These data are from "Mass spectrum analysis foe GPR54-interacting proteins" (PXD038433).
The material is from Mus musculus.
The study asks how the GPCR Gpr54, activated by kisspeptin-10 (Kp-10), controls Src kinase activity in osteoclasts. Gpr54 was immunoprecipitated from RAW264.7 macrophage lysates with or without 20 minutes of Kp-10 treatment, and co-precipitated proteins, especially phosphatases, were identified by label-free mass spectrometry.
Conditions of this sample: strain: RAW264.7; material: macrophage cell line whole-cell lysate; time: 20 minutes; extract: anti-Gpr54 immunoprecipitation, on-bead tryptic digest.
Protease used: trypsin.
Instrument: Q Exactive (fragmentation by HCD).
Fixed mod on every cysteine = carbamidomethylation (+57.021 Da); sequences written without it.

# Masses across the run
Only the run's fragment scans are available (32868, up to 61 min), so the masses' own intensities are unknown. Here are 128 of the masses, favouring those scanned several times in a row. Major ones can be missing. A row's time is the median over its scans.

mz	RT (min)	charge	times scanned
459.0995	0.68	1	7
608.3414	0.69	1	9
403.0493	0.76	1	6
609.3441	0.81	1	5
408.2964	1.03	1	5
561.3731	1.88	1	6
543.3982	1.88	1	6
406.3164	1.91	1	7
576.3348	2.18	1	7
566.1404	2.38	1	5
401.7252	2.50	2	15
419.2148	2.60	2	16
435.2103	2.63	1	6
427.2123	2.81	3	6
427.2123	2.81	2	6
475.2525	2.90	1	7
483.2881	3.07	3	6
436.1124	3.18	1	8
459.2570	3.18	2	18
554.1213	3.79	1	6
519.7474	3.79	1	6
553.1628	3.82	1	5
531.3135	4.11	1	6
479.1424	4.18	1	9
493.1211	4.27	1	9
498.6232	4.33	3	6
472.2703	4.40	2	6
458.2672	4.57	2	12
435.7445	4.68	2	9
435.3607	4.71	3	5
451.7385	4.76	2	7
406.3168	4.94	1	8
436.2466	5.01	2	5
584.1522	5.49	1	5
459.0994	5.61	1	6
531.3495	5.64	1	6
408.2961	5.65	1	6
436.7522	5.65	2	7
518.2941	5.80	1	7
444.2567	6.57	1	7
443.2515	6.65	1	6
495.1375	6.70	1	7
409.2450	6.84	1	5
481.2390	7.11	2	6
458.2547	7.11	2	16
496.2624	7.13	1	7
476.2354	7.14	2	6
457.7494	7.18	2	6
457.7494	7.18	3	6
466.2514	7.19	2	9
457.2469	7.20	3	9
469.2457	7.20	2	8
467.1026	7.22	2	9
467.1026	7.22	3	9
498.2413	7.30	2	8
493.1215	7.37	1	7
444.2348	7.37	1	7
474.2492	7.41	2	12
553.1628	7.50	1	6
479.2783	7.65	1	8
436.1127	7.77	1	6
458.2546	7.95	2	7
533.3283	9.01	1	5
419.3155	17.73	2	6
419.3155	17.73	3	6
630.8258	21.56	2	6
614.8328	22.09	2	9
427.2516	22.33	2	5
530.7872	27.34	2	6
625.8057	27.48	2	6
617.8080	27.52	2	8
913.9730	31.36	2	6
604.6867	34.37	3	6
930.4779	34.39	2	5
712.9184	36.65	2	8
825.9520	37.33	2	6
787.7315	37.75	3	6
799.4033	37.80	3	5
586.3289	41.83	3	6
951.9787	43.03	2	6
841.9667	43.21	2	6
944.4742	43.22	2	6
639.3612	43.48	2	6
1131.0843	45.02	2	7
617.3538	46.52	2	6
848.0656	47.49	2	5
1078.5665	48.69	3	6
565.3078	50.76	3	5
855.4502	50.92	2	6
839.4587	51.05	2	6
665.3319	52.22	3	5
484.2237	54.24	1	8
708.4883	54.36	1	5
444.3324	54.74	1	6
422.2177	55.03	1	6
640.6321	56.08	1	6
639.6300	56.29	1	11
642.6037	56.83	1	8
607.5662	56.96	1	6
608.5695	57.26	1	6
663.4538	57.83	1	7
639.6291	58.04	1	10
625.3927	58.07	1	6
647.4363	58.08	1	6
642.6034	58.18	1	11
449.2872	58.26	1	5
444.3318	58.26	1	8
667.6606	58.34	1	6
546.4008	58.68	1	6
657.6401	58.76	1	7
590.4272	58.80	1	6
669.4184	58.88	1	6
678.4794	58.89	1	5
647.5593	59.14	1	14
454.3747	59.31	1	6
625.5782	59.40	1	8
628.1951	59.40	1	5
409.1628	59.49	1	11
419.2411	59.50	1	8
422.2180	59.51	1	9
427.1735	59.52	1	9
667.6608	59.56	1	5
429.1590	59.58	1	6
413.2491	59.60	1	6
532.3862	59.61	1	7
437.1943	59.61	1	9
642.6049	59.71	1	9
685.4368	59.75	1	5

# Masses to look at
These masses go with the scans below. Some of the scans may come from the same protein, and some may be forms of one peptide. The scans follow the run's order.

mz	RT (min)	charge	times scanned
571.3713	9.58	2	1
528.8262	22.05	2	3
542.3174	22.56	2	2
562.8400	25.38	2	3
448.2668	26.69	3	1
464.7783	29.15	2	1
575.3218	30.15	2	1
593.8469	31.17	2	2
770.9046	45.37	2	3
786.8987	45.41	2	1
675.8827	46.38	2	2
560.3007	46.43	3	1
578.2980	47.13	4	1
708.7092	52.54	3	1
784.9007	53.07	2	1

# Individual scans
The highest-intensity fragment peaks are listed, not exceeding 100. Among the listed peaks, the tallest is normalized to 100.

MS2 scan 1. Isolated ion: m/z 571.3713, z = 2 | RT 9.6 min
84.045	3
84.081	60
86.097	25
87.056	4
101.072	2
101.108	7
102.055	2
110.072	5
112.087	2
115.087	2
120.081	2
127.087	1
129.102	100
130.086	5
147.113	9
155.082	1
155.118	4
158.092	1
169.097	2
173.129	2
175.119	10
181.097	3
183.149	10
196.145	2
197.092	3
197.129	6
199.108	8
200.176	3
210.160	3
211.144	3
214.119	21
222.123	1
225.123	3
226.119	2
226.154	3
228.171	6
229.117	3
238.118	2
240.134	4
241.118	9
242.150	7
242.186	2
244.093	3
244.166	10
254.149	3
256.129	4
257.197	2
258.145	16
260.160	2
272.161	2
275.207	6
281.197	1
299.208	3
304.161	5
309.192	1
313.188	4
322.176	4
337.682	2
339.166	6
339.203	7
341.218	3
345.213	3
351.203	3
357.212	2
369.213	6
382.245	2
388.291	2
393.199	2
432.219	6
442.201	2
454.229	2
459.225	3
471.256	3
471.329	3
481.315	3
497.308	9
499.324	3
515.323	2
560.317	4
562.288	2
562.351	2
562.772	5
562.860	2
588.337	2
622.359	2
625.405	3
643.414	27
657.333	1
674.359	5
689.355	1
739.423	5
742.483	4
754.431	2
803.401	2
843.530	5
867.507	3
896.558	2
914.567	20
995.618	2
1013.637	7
Proposed peptides:
1) KVATVPGTLKK (confidence 0.99)
Source protein: Large ribosomal subunit protein uL30 (Rpl7, P14148)
Explained peaks:
m/z 84.081: imm(K-NH3)
m/z 86.097: imm(L/I)
m/z 101.108: a1
m/z 129.102: y1-H2O
m/z 130.086: y1-NH3
m/z 147.113: y1
m/z 200.176: a2
m/z 210.160: b2-H2O
m/z 211.144: b2-NH3
m/z 228.171: b2
m/z 238.118: internal-PGT-H2O
m/z 254.149: internal-VPG
m/z 256.129: internal-PGT
m/z 257.197: y2-H2O
m/z 272.161: internal-VAT
m/z 275.207: y2
m/z 281.197: b3-H2O
m/z 299.208: b3
m/z 369.213: b8-NH3(2+)
m/z 382.245: b4-H2O
m/z 388.291: y3
m/z 471.329: y4-H2O
m/z 481.315: b5-H2O
m/z 497.308: internal-PGTLK
m/z 499.324: b5
m/z 562.860: prec-NH3(2+)
m/z 625.405: y6-H2O
m/z 643.414: y6
m/z 742.483: y7
m/z 843.530: y8
m/z 896.558: y9-H2O
m/z 914.567: y9
m/z 995.618: b10
m/z 1013.637: y10

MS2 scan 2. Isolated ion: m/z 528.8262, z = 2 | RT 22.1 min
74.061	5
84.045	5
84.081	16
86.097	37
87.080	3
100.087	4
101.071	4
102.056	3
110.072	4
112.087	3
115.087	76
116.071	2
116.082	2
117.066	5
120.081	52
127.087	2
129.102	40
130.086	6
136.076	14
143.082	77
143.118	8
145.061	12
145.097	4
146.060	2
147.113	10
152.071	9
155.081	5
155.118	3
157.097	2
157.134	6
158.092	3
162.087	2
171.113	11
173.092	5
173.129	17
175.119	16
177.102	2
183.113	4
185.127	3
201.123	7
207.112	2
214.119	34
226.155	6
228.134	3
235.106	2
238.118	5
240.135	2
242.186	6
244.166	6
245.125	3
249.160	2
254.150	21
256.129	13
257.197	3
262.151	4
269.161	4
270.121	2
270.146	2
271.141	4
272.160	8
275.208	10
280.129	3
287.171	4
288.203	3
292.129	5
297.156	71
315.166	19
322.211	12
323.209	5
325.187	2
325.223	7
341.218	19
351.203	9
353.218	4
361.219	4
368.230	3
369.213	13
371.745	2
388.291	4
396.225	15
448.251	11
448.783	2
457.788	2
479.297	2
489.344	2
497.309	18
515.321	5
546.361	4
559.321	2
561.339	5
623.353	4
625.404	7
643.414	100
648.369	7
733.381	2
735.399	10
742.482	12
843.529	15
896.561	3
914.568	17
Relative to scan 1, the neutral mass is about 85.09 Da lighter. The peaks in common include scan 1's y1, y2, y3, y6, y7, y8 and y9. Shifted by that mass: scan 1's b2 to 143.082 (b1 here), b3 to 214.119 (b2 here).
Proposed peptides:
1) (+43.01)-VATVPGTLKK (confidence 0.90)
Source protein: Large ribosomal subunit protein uL30 (Rpl7, P14148)
Explained peaks:
m/z 74.061: imm(T)
m/z 84.081: imm(K-NH3)
m/z 86.097: imm(L/I)
m/z 115.087: a1
m/z 127.087: internal-PG-CO
m/z 129.102: y1-H2O
m/z 130.086: y1-NH3
m/z 143.082: b1
m/z 145.097: internal-AT-CO
m/z 147.113: y1
m/z 155.081: internal-PG
m/z 173.092: internal-AT
m/z 173.129: internal-TV-CO
m/z 183.113: internal-TV-H2O
m/z 201.123: internal-TV
m/z 214.119: b2
m/z 238.118: internal-PGT-H2O
m/z 242.186: internal-LK
m/z 254.150: internal-VPG
m/z 256.129: internal-PGT
m/z 257.197: y2-H2O
m/z 272.160: internal-ATV
m/z 275.208: y2
m/z 287.171: a3
m/z 297.156: b3-H2O
m/z 315.166: b3
m/z 322.211: y6(2+)
m/z 369.213: internal-ATVP
m/z 371.745: y7(2+)
m/z 388.291: y3
m/z 396.225: b4-H2O
m/z 448.783: y9-H2O(2+)
m/z 457.788: y9(2+)
m/z 489.344: y4
m/z 497.309: internal-PGTLK
m/z 546.361: y5
m/z 625.404: y6-H2O
m/z 643.414: y6
m/z 742.482: y7
m/z 843.529: y8
m/z 896.561: y9-H2O
m/z 914.568: y9

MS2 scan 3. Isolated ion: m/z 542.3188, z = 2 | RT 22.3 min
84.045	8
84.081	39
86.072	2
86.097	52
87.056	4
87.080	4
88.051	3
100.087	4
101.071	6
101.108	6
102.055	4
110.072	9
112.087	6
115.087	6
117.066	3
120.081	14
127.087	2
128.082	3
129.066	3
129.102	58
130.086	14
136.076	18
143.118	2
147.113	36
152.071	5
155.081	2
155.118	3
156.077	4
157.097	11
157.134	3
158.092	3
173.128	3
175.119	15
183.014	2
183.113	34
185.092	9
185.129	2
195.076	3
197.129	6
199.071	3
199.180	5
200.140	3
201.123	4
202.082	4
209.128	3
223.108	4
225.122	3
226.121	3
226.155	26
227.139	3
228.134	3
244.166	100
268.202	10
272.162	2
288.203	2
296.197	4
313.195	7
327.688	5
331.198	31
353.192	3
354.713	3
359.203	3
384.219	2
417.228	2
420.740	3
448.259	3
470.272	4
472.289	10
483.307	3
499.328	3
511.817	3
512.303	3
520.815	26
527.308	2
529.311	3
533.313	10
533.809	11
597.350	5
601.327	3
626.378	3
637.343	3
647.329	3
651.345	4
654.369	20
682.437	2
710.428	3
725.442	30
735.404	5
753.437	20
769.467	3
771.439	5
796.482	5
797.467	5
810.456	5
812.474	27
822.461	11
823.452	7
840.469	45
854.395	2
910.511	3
Proposed peptides:
1) (+43.01)-IRGINGVSPK (confidence 0.85)
Source protein: Large ribosomal subunit protein uL30 (Rpl7, P14148)
Explained peaks:
m/z 84.081: imm(K-NH3)
m/z 86.097: imm(L/I)
m/z 87.056: imm(N)
m/z 101.108: imm(K)
m/z 112.087: imm(R-NH3)
m/z 129.102: a1
m/z 130.086: y1-NH3
m/z 147.113: y1
m/z 157.097: b1
m/z 185.092: internal-SP
m/z 200.140: internal-IN-CO
m/z 226.155: y2-H2O
m/z 227.139: y2-NH3
m/z 228.134: internal-IN
m/z 244.166: y2
m/z 313.195: b2
m/z 327.688: b6(2+)
m/z 331.198: y3
m/z 353.192: b3-NH3
m/z 420.740: b8(2+)
m/z 483.307: b4
m/z 533.313: prec-H2O(2+)
m/z 533.809: prec-NH3(2+)
m/z 597.350: b5
m/z 601.327: y6
m/z 626.378: a6
m/z 637.343: b6-NH3
m/z 654.369: b6
m/z 725.442: a7
m/z 753.437: b7
m/z 771.439: y8
m/z 812.474: a8
m/z 822.461: b8-H2O
m/z 840.469: b8
m/z 910.511: y9-NH3

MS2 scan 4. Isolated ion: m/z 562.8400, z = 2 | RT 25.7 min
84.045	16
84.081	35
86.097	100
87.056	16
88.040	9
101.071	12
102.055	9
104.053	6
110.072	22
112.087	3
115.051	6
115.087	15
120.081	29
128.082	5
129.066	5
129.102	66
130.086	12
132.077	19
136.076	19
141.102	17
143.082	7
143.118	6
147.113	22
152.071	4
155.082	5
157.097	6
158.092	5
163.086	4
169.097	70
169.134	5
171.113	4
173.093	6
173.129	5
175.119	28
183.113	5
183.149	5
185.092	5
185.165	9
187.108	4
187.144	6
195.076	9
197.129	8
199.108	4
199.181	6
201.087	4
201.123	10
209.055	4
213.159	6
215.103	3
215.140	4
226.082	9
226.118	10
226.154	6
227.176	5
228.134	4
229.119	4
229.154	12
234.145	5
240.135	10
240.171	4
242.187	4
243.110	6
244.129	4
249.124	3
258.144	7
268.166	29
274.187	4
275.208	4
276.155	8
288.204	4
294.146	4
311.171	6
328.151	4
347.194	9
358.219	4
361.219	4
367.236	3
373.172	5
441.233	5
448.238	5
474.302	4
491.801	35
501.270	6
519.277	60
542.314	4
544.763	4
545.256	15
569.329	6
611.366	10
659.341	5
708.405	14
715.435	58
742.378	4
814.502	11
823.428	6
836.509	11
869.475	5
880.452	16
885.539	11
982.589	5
Proposed peptides:
1) (+43.01)-VPAVPETLKK (confidence 0.85)
Source protein: Large ribosomal subunit protein uL30 (Rpl7, P14148)
Explained peaks:
m/z 84.045: imm(E-H2O)
m/z 84.081: imm(K-NH3)
m/z 86.097: imm(L/I)
m/z 102.055: imm(E)
m/z 115.087: a1
m/z 129.102: y1-H2O
m/z 130.086: y1-NH3
m/z 143.082: b1
m/z 147.113: y1
m/z 240.135: b2
m/z 268.166: internal-PAV
m/z 275.208: y2
m/z 311.171: b3
m/z 328.151: internal-PET
m/z 358.219: y6(2+)
m/z 441.233: internal-PETL
m/z 491.801: y9(2+)
m/z 569.329: internal-PETLK
m/z 715.435: y6
m/z 814.502: y7
m/z 885.539: y8
m/z 982.589: y9

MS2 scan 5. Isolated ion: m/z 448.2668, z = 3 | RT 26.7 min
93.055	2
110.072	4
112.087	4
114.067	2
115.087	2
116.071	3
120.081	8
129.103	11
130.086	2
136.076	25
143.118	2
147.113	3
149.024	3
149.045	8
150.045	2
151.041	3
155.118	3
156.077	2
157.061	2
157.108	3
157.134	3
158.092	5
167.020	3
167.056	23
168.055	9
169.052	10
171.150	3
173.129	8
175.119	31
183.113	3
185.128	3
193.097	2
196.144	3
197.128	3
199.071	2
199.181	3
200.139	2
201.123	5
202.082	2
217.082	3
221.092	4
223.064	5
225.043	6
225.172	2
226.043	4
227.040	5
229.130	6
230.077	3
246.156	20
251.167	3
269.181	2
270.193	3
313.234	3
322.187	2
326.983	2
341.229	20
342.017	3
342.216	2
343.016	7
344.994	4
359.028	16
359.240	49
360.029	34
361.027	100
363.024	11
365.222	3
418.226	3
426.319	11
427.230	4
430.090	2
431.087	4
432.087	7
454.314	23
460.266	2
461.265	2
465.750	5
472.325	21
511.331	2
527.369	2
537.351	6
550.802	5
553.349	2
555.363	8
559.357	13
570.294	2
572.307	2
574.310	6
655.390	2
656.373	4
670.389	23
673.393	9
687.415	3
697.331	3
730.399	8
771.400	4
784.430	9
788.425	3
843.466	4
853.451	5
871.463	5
Proposed peptides:
1) RIALTDNSLIAR (confidence 0.99)
Source protein: Large ribosomal subunit protein uL30 (Rpl7, P14148)
Explained peaks:
m/z 112.087: imm(R-NH3)
m/z 157.108: y1-H2O
m/z 158.092: y1-NH3
m/z 175.119: y1
m/z 229.130: y2-NH3
m/z 246.156: y2
m/z 269.181: b5-H2O(2+)
m/z 270.193: b2
m/z 313.234: a3
m/z 341.229: b3
m/z 342.216: y3-NH3
m/z 359.240: y3
m/z 426.319: a4
m/z 427.230: b8-H2O(2+)
m/z 454.314: b4
m/z 472.325: y4
m/z 527.369: a5
m/z 537.351: b5-H2O
m/z 555.363: b5
m/z 559.357: y5
m/z 655.390: y6-H2O
m/z 656.373: y6-NH3
m/z 670.389: b6
m/z 673.393: y6
m/z 771.400: y7-NH3
m/z 784.430: b7
m/z 788.425: y7
m/z 843.466: a8
m/z 853.451: b8-H2O
m/z 871.463: b8

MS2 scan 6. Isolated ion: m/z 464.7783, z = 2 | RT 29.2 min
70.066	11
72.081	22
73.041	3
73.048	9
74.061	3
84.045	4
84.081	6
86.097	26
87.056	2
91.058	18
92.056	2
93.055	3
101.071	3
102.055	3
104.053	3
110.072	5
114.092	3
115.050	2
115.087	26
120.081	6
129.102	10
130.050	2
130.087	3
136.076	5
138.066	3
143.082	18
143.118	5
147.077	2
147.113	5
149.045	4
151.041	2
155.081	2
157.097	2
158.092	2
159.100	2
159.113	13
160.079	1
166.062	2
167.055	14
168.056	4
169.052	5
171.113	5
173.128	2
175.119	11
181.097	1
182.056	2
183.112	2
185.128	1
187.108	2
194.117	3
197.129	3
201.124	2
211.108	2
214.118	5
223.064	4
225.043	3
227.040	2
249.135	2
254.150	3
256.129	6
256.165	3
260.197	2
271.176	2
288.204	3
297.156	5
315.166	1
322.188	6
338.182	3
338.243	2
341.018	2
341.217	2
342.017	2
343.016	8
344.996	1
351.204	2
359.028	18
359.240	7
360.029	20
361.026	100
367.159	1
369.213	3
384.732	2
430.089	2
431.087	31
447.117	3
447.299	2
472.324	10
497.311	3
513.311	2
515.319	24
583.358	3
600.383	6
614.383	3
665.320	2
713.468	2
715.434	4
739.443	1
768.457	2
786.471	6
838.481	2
Relative to scan 2, the neutral mass is about 128.10 Da lighter. Recurring here: scan 2's b1, b2, b3 and y1. Moved by the same mass: scan 2's y3 to 260.197 (y2 here), y6 to 515.319 (y5 here), y7 to 614.383 (y6 here), y8 to 715.434 (y7 here), y9 to 786.471 (y8 here).
Proposed peptides:
1) (+43.01)-VATVPGTLK (confidence 0.85)
Source protein: Large ribosomal subunit protein uL30 (Rpl7, P14148)
Explained peaks:
m/z 70.066: imm(P)
m/z 72.081: imm(V)
m/z 74.061: imm(T)
m/z 84.081: imm(K-NH3)
m/z 86.097: imm(L/I)
m/z 115.087: a1
m/z 129.102: y1-H2O
m/z 130.087: y1-NH3
m/z 143.082: b1
m/z 147.113: y1
m/z 201.124: y4-NH3(2+)
m/z 214.118: b2
m/z 254.150: internal-VPG
m/z 256.129: internal-PGT
m/z 260.197: y2
m/z 297.156: b3-H2O
m/z 315.166: b3
m/z 369.213: internal-ATVP
m/z 384.732: y8-H2O(2+)
m/z 497.311: y5-H2O
m/z 515.319: y5
m/z 614.383: y6
m/z 715.434: y7
m/z 768.457: y8-H2O
m/z 786.471: y8

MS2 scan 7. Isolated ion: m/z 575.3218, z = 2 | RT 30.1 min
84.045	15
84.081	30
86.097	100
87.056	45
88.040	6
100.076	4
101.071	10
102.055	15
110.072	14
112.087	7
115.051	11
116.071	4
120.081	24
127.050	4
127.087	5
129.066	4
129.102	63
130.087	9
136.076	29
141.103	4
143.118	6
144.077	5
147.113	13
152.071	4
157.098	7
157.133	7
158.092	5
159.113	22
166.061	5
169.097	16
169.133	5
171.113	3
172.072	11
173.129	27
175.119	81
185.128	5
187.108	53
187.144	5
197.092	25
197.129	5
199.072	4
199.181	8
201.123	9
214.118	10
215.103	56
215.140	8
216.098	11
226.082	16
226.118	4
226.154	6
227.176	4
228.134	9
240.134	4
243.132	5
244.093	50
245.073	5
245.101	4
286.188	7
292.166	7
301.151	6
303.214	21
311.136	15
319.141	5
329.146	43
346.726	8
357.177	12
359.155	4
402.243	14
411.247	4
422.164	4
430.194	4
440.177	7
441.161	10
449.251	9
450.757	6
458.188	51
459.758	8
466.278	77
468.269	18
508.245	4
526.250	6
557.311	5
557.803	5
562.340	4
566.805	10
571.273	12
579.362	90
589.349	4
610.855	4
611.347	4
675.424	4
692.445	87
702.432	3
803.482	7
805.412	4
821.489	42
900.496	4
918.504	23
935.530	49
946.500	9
Proposed peptides:
1) (+27.99)-SVNELIYKR (confidence 0.85)
Source protein: Large ribosomal subunit protein uL30 (Rpl7, P14148)
Explained peaks:
m/z 84.045: imm(E-H2O)
m/z 84.081: imm(K-NH3)
m/z 86.097: imm(L/I)
m/z 87.056: imm(N)
m/z 88.040: a1
m/z 102.055: imm(E)
m/z 112.087: imm(R-NH3)
m/z 136.076: imm(Y)
m/z 158.092: y1-NH3
m/z 175.119: y1
m/z 187.108: a2
m/z 197.092: b2-H2O
m/z 199.181: internal-LI-CO
m/z 214.118: internal-VN
m/z 215.103: b2
m/z 215.140: internal-EL-CO
m/z 216.098: internal-NE-CO
m/z 226.082: internal-NE-H2O
m/z 227.176: internal-LI
m/z 243.132: internal-EL
m/z 244.093: internal-NE
m/z 286.188: y2-NH3
m/z 292.166: internal-YK
m/z 301.151: a3
m/z 303.214: y2
m/z 311.136: b3-H2O
m/z 329.146: b3
m/z 346.726: y5(2+)
m/z 357.177: internal-NEL
m/z 402.243: y6-H2O(2+)
m/z 411.247: y6(2+)
m/z 430.194: a4
m/z 440.177: b4-H2O
m/z 441.161: b4-NH3
m/z 449.251: y3-NH3
m/z 458.188: b4
m/z 459.758: y7-NH3(2+)
m/z 466.278: y3
m/z 468.269: y7(2+)
m/z 562.340: y4-NH3
m/z 566.805: prec-NH3(2+)
m/z 571.273: b5
m/z 579.362: y4
m/z 675.424: y5-NH3
m/z 692.445: y5
m/z 803.482: y6-H2O
m/z 821.489: y6
m/z 918.504: y7-NH3
m/z 935.530: y7

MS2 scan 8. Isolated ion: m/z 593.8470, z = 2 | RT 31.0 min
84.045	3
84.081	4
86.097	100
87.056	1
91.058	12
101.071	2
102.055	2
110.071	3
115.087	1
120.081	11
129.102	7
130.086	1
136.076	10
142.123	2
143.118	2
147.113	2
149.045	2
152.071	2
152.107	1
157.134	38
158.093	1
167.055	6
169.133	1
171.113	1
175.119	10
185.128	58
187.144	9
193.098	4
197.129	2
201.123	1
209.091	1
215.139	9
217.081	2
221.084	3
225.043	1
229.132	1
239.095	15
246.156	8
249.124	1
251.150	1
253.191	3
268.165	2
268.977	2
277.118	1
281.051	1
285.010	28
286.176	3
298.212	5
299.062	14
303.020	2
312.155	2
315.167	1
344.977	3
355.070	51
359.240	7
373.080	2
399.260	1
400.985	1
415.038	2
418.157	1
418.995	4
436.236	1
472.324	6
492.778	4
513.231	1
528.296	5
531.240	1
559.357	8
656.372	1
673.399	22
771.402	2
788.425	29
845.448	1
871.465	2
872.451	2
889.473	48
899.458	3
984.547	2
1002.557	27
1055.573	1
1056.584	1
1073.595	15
Relative to scan 5, the neutral mass is about 156.10 Da lighter. Shared peaks include that scan's y1, y2, y3, y4, y5, y6 and y7. Moved by the same mass: scan 5's b3 to 185.128 (b2 here), b4 to 298.212 (b3 here), b5 to 399.260 (b4 here).
Proposed peptides:
1) IALTDNSLIAR (confidence 0.99)
Source protein: Large ribosomal subunit protein uL30 (Rpl7, P14148)
Explained peaks:
m/z 86.097: imm(L/I)
m/z 87.056: imm(N)
m/z 157.134: a2
m/z 158.093: y1-NH3
m/z 175.119: y1
m/z 185.128: b2
m/z 187.144: internal-LT-CO
m/z 197.129: internal-LT-H2O
m/z 201.123: internal-SL
m/z 215.139: internal-LT
m/z 217.081: internal-TD
m/z 229.132: y2-NH3
m/z 246.156: y2
m/z 268.165: internal-ALT-H2O
m/z 286.176: internal-ALT
m/z 298.212: b3
m/z 315.167: internal-NSL
m/z 359.240: y3
m/z 399.260: b4
m/z 418.157: internal-TDNS
m/z 436.236: y8-H2O(2+)
m/z 472.324: y4
m/z 492.778: y9-H2O(2+)
m/z 528.296: y10-H2O(2+)
m/z 559.357: y5
m/z 656.372: y6-NH3
m/z 673.399: y6
m/z 771.402: y7-NH3
m/z 788.425: y7
m/z 871.465: y8-H2O
m/z 872.451: y8-NH3
m/z 889.473: y8
m/z 984.547: y9-H2O
m/z 1002.557: y9
m/z 1073.595: y10

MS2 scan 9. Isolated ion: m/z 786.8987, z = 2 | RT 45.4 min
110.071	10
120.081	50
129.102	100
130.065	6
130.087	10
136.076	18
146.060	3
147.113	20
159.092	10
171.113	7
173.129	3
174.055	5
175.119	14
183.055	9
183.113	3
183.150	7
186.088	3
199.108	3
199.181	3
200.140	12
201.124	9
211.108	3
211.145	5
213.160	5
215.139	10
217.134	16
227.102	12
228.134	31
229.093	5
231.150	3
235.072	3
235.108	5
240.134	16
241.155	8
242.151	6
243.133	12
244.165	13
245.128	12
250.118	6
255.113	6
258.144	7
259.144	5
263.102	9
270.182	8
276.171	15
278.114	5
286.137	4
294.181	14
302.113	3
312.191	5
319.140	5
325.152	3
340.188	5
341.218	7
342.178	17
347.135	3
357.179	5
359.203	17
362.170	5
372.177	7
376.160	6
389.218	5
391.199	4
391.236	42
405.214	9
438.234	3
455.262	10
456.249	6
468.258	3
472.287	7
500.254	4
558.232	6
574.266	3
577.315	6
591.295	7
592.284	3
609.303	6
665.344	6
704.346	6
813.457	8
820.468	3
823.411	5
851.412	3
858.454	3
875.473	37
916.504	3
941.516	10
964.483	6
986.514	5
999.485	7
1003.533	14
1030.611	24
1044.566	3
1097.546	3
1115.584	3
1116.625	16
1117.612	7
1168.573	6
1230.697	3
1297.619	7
Proposed peptides:
1) FKEANNFLW(+31.99)PFK (confidence 0.90)
Source protein: Large ribosomal subunit protein uL30 (Rpl7, P14148)
Explained peaks:
m/z 120.081: imm(F)
m/z 129.102: y1-H2O
m/z 130.087: y1-NH3
m/z 147.113: y1
m/z 159.092: imm(W)
m/z 259.144: b2-NH3
m/z 276.171: b2
m/z 294.181: y2
m/z 376.160: internal-NNF
m/z 391.236: y3
m/z 405.214: b3
m/z 591.295: y4-H2O
m/z 592.284: y4-NH3
m/z 609.303: y4
m/z 704.346: b6
m/z 823.411: a7
m/z 851.412: b7
m/z 964.483: b8
m/z 1097.546: y8
m/z 1168.573: y9
m/z 1297.619: y10

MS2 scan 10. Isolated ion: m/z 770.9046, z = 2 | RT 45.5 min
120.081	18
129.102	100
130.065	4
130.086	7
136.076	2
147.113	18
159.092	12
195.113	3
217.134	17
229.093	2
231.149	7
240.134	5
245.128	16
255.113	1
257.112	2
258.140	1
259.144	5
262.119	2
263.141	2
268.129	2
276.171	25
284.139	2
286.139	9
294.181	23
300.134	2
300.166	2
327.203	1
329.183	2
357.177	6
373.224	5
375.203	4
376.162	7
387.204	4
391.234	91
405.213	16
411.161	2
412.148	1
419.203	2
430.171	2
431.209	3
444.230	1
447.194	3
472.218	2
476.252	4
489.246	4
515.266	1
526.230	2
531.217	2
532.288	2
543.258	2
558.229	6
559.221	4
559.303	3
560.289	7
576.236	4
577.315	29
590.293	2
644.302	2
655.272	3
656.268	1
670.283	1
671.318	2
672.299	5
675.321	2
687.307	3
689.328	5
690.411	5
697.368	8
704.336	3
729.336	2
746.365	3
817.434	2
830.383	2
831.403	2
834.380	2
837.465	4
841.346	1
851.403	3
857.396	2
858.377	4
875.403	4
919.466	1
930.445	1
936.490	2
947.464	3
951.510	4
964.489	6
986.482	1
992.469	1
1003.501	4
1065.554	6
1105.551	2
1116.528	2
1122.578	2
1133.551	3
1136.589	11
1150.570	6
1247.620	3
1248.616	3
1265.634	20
Compared with scan 9, the neutral mass is about 31.99 Da lighter. Recurring here: scan 9's b2, b3, b6, b7, b8, y1, y2 and y3. Shifted by that mass: that scan's y4 to 577.315, y8 to 1065.554, y9 to 1136.589, y10 to 1265.634.
Proposed peptides:
1) FKEANNFLWPFK (confidence 0.99)
Source protein: Large ribosomal subunit protein uL30 (Rpl7, P14148)
Explained peaks:
m/z 120.081: imm(F)
m/z 129.102: y1-H2O
m/z 130.086: y1-NH3
m/z 147.113: y1
m/z 159.092: imm(W)
m/z 217.134: internal-PF-CO
m/z 229.093: internal-NN
m/z 245.128: internal-PF
m/z 259.144: b2-NH3
m/z 262.119: internal-NF
m/z 276.171: b2
m/z 284.139: internal-WP
m/z 294.181: y2
m/z 329.183: internal-KEA
m/z 373.224: y3-H2O
m/z 375.203: internal-NFL
m/z 376.162: internal-NNF
m/z 387.204: b3-H2O
m/z 391.234: y3
m/z 405.213: b3
m/z 431.209: internal-WPF
m/z 476.252: b4
m/z 489.246: internal-NNFL
m/z 559.303: y4-H2O
m/z 560.289: y4-NH3
m/z 577.315: y4
m/z 590.293: b5
m/z 687.307: b6-NH3
m/z 697.368: y11(2+)
m/z 704.336: b6
m/z 834.380: b7-NH3
m/z 837.465: y6
m/z 851.403: b7
m/z 936.490: a8
m/z 947.464: b8-NH3
m/z 951.510: y7
m/z 964.489: b8
m/z 1065.554: y8
m/z 1122.578: a9
m/z 1133.551: b9-NH3
m/z 1136.589: y9
m/z 1150.570: b9
m/z 1247.620: b10
m/z 1248.616: y10-NH3
m/z 1265.634: y10

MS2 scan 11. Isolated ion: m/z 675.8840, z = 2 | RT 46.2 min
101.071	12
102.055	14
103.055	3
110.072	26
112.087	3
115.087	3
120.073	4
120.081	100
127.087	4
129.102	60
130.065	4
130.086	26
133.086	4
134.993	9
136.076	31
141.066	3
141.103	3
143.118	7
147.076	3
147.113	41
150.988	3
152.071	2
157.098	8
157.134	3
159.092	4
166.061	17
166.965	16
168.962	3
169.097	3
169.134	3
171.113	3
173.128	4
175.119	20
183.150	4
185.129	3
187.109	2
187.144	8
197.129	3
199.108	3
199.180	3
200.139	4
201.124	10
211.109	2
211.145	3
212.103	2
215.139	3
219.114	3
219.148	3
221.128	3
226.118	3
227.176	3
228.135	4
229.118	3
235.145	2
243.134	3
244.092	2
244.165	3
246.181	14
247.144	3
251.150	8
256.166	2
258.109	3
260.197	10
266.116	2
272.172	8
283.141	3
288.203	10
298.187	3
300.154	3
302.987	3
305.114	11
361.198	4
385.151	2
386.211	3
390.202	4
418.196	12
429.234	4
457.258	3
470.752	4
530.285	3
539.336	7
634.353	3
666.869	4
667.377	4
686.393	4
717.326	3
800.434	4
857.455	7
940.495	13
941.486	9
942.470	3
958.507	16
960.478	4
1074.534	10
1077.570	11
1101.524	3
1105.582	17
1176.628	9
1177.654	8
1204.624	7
Proposed peptides:
1) (+27.99)-LRQIFNGTFVK (confidence 0.65)
Source protein: Large ribosomal subunit protein uL30 (Rpl7, P14148), if the peptide is right
Explained peaks:
m/z 101.071: imm(Q)
m/z 112.087: imm(R-NH3)
m/z 120.081: imm(F)
m/z 129.102: y1-H2O
m/z 130.086: y1-NH3
m/z 147.113: y1
m/z 246.181: y2
m/z 298.187: b2
m/z 429.234: b7(2+)
m/z 470.752: b8-H2O(2+)
m/z 539.336: b4
m/z 666.869: prec-H2O(2+)
m/z 667.377: prec-NH3(2+)
m/z 686.393: b5
m/z 800.434: b6
m/z 857.455: b7
m/z 940.495: b8-H2O
m/z 941.486: b8-NH3
m/z 958.507: b8
m/z 1105.582: b9
m/z 1204.624: b10

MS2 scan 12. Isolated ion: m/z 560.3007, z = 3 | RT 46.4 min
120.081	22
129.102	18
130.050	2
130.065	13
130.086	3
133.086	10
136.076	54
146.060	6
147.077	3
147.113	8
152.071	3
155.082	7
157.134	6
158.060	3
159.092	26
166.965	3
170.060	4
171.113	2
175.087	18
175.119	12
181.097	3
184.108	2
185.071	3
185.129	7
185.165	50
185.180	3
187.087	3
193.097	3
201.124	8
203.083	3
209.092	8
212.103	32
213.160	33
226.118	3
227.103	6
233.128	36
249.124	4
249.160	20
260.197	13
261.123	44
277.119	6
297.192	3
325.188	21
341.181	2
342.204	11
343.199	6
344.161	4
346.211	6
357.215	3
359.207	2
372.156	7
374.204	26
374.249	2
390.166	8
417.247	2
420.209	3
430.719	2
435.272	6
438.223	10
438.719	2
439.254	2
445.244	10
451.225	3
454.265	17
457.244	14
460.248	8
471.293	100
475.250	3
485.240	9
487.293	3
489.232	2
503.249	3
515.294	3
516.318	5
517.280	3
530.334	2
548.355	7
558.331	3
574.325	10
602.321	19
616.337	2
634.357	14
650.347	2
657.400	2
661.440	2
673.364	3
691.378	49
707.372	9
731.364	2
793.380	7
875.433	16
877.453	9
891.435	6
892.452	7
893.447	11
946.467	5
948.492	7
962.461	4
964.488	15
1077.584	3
Proposed peptides:
1) IVEPYIAW(+15.99)GYPNLK (confidence 0.75)
Source protein: Large ribosomal subunit protein uL30 (Rpl7, P14148), if the peptide is right
Explained peaks:
m/z 129.102: y1-H2O
m/z 130.086: y1-NH3
m/z 136.076: imm(Y)
m/z 147.113: y1
m/z 157.134: internal-IA-CO
m/z 159.092: imm(W)
m/z 184.108: internal-PN-CO
m/z 185.129: internal-IA
m/z 185.165: a2
m/z 209.092: internal-EP-H2O
m/z 212.103: internal-PN
m/z 213.160: b2
m/z 227.103: internal-EP
m/z 233.128: internal-PY-CO
m/z 260.197: y2
m/z 261.123: internal-PY
m/z 325.188: internal-PNL
m/z 342.204: b3
m/z 357.215: y3-NH3
m/z 372.156: internal-EPY-H2O
m/z 374.204: internal-PYI
m/z 390.166: internal-EPY
m/z 438.719: y7-NH3(2+)
m/z 439.254: b4
m/z 445.244: internal-PYIA
m/z 454.265: y4-NH3
m/z 471.293: y4
m/z 489.232: internal-VEPY
m/z 503.249: internal-EPYI
m/z 574.325: a5
m/z 602.321: b5
m/z 634.357: y5
m/z 691.378: y6
m/z 893.447: y7
m/z 964.488: y8

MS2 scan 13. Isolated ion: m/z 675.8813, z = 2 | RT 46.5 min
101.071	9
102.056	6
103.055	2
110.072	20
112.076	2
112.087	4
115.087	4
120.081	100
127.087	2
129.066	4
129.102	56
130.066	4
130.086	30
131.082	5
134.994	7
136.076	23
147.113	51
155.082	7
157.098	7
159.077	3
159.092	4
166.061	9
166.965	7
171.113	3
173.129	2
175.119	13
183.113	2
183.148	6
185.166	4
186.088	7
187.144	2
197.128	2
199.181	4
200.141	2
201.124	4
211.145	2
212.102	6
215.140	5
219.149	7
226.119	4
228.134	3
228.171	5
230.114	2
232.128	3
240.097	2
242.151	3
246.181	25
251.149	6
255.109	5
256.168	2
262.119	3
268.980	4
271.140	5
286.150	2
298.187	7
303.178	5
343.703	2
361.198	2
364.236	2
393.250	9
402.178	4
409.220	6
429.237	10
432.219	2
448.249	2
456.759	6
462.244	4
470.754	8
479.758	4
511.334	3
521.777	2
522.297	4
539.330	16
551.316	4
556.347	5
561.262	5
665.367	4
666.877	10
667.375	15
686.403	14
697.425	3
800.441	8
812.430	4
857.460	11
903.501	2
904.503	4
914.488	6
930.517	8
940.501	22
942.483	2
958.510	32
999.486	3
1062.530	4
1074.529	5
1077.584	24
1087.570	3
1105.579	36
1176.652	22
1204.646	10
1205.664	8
Proposed peptides:
1) (+27.99)-LRQIFNGTFVK (confidence 0.85)
Source protein: Large ribosomal subunit protein uL30 (Rpl7, P14148)
Explained peaks:
m/z 101.071: imm(Q)
m/z 112.087: imm(R-NH3)
m/z 120.081: imm(F)
m/z 129.102: y1-H2O
m/z 130.086: y1-NH3
m/z 131.082: internal-GT-CO
m/z 147.113: y1
m/z 159.077: internal-GT
m/z 228.171: y2-H2O
m/z 242.151: internal-QI
m/z 246.181: y2
m/z 262.119: internal-FN
m/z 298.187: b2
m/z 343.703: b5(2+)
m/z 393.250: y3
m/z 409.220: b3-NH3
m/z 429.237: b7(2+)
m/z 470.754: b8-H2O(2+)
m/z 479.758: b8(2+)
m/z 511.334: a4
m/z 539.330: b4
m/z 551.316: y5
m/z 665.367: y6
m/z 666.877: prec-H2O(2+)
m/z 667.375: prec-H2O(2+) M+1
m/z 686.403: b5
m/z 800.441: b6
m/z 812.430: y7
m/z 857.460: b7
m/z 930.517: a8
m/z 940.501: b8-H2O
m/z 958.510: b8
m/z 1077.584: a9
m/z 1087.570: b9-H2O
m/z 1105.579: b9
m/z 1176.652: a10
m/z 1204.646: b10

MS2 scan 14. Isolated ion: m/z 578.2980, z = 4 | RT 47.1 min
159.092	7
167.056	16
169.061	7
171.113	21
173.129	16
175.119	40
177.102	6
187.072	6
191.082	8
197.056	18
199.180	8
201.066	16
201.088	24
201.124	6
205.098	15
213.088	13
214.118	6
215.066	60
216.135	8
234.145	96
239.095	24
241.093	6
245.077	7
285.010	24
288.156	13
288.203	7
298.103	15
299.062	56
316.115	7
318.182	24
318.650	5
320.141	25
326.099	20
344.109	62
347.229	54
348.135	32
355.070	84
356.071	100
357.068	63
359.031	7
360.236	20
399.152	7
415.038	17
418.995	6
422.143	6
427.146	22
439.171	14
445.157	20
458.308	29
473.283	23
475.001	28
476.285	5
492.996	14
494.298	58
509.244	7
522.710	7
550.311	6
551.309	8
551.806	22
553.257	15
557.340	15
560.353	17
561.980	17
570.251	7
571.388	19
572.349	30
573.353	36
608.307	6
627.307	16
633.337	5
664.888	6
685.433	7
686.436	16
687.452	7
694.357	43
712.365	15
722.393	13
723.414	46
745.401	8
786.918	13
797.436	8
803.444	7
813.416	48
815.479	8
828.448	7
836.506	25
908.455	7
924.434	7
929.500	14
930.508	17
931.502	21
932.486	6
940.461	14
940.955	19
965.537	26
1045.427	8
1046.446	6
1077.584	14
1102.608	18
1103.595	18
Proposed peptides:
1) FGIICM(+15.99)EDLIHEIYTVGKR (confidence 0.99)
Source protein: Large ribosomal subunit protein uL30 (Rpl7, P14148)
Explained peaks:
m/z 175.119: y1
m/z 177.102: a2
m/z 205.098: b2
m/z 318.182: b3
m/z 360.236: y3
m/z 551.806: y9(2+)
m/z 560.353: y5
m/z 627.307: y15(3+)
m/z 664.888: y11(2+)
m/z 723.414: y6
m/z 786.918: y13(2+)
m/z 836.506: y7
m/z 908.455: y15-CH4SO(2+)
m/z 940.461: y15(2+)
m/z 940.955: y15(2+) M+1
m/z 965.537: y8
m/z 1102.608: y9

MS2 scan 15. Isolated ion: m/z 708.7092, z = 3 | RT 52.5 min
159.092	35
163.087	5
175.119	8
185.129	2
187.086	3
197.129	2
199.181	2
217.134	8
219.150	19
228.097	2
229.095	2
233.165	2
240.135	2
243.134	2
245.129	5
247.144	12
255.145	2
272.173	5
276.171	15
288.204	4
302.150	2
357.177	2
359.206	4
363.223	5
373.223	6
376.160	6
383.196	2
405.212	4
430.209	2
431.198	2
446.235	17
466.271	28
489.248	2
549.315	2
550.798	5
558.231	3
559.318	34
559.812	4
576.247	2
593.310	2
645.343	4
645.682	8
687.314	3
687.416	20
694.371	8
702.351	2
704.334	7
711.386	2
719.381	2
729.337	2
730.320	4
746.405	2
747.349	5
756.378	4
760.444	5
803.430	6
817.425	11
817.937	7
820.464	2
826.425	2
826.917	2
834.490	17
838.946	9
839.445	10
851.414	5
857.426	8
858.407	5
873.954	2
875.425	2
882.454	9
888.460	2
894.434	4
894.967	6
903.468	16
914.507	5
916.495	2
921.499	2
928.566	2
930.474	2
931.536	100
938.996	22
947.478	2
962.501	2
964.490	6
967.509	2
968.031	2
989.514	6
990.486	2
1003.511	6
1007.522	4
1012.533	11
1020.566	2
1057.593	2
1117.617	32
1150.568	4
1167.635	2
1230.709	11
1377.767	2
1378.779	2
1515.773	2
Proposed peptides:
1) (+43.01)-FKEANNFLWPFKLSSPR (confidence 0.80)
2) FK(+43.01)EANNFLWPFKLSSPR (confidence 0.05)
Source protein: Large ribosomal subunit protein uL30 (Rpl7, P14148)
Explained peaks, taking the likeliest candidate:
m/z 159.092: imm(W)
m/z 163.087: a1
m/z 175.119: y1
m/z 217.134: internal-PF-CO
m/z 229.095: internal-NN
m/z 245.129: internal-PF
m/z 255.145: y2-NH3
m/z 272.173: y2
m/z 276.171: internal-FK
m/z 302.150: b2-NH3
m/z 359.206: y3
m/z 373.223: internal-PFK
m/z 376.160: internal-NNF
m/z 430.209: b3-H2O
m/z 431.198: b3-NH3
m/z 446.235: y4
m/z 466.271: y8(2+)
m/z 489.248: internal-NNFL
m/z 550.798: y9-NH3(2+)
m/z 559.318: y5
m/z 645.343: y16(3+)
m/z 645.682: y16(3+) M+1
m/z 687.416: y6
m/z 729.337: b6-H2O
m/z 730.320: b6-NH3
m/z 746.405: y12(2+)
m/z 747.349: b6
m/z 803.430: y13(2+)
m/z 834.490: y7
m/z 838.946: y14(2+)
m/z 839.445: y14(2+) M+1
m/z 894.967: y15-NH3(2+)
m/z 903.468: y15(2+)
m/z 914.507: y8-NH3
m/z 931.536: y8
m/z 967.509: y16(2+)
m/z 1117.617: y9
m/z 1230.709: y10
m/z 1377.767: y11
m/z 1378.779: y11 M+1

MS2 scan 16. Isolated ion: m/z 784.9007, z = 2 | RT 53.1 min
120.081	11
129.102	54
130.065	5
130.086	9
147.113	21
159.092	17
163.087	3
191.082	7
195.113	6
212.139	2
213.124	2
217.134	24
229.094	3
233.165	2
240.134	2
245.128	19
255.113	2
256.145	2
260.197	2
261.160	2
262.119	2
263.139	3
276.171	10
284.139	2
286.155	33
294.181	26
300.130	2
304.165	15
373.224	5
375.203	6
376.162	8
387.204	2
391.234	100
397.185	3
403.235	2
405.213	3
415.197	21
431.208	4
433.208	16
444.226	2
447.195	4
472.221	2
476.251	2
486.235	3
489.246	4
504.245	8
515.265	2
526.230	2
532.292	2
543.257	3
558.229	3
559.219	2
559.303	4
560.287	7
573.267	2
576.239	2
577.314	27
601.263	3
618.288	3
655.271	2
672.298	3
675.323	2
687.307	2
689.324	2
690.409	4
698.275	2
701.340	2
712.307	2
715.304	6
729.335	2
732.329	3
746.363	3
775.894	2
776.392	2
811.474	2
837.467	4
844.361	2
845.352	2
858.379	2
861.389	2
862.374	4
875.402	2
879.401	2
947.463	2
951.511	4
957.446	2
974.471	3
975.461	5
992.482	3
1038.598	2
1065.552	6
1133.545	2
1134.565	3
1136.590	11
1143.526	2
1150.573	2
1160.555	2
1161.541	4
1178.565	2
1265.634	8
Against scan 10, the neutral mass is about 27.99 Da heavier. Shared peaks include scan 10's y2, y3, y4, y6, y7, y8, y9 and y10. Shifted by that mass: that scan's b2 to 304.165, b3 to 433.208, b4 to 504.245, b5 to 618.288, b6 to 732.329.
Proposed peptides:
1) (+27.99)-FKEANNFLWPFK (confidence 0.85)
Source protein: Large ribosomal subunit protein uL30 (Rpl7, P14148)
Explained peaks:
m/z 120.081: imm(F)
m/z 129.102: y1-H2O
m/z 130.086: y1-NH3
m/z 147.113: y1
m/z 159.092: imm(W)
m/z 217.134: internal-PF-CO
m/z 229.094: internal-NN
m/z 233.165: internal-FL-CO
m/z 245.128: internal-PF
m/z 256.145: internal-WP-CO
m/z 261.160: internal-FL
m/z 262.119: internal-NF
m/z 276.171: a2
m/z 284.139: internal-WP
m/z 286.155: b2-H2O
m/z 294.181: y2
m/z 300.130: internal-ANN
m/z 304.165: b2
m/z 373.224: y3-H2O
m/z 375.203: internal-NFL
m/z 376.162: internal-NNF
m/z 391.234: y3
m/z 405.213: a3
m/z 415.197: b3-H2O
m/z 431.208: internal-WPF
m/z 433.208: b3
m/z 447.195: internal-ANNF
m/z 476.251: a4
m/z 486.235: b4-H2O
m/z 489.246: internal-NNFL
m/z 504.245: b4
m/z 559.303: y4-H2O
m/z 560.287: y4-NH3
m/z 577.314: y4
m/z 601.263: b5-NH3
m/z 618.288: b5
m/z 715.304: b6-NH3
m/z 732.329: b6
m/z 775.894: prec-H2O(2+)
m/z 776.392: prec-NH3(2+)
m/z 837.467: y6
m/z 861.389: b7-H2O
m/z 862.374: b7-NH3
m/z 879.401: b7
m/z 951.511: y7
m/z 974.471: b8-H2O
m/z 975.461: b8-NH3
m/z 992.482: b8
m/z 1065.552: y8
m/z 1136.590: y9
m/z 1150.573: a9
m/z 1160.555: b9-H2O
m/z 1161.541: b9-NH3
m/z 1178.565: b9
m/z 1265.634: y10

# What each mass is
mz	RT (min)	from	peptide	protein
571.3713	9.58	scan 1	KVATVPGTLKK	Rpl7
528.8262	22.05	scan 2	(+43.01)-VATVPGTLKK	Rpl7
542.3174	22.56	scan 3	(+43.01)-IRGINGVSPK	Rpl7
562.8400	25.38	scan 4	(+43.01)-VPAVPETLKK	Rpl7
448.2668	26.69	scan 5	RIALTDNSLIAR	Rpl7
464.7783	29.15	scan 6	(+43.01)-VATVPGTLK	Rpl7
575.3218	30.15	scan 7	(+27.99)-SVNELIYKR	Rpl7
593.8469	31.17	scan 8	IALTDNSLIAR	Rpl7
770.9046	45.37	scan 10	FKEANNFLWPFK	Rpl7
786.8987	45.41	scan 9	FKEANNFLW(+31.99)PFK	Rpl7
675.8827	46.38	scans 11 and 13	(+27.99)-LRQIFNGTFVK	Rpl7
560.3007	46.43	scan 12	IVEPYIAW(+15.99)GYPNLK (uncertain)	Rpl7, if the peptide is right
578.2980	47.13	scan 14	FGIICM(+15.99)EDLIHEIYTVGKR	Rpl7
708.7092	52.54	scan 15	(+43.01)-FKEANNFLWPFKLSSPR (site uncertain)	Rpl7
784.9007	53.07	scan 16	(+27.99)-FKEANNFLWPFK	Rpl7

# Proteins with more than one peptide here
- Scans 1, 2, 3, 4, 5, 6, 7, 8, 9, 10, 13, 14, 15 and 16: 12 peptides of Large ribosomal subunit protein uL30 (Rpl7, P14148). These scans cover residues 10-20, 33-42, 117-126, 136-146, 171-179, 188-199 and 204-239 of its 270 residues. Scans 11 and 12 may belong here too.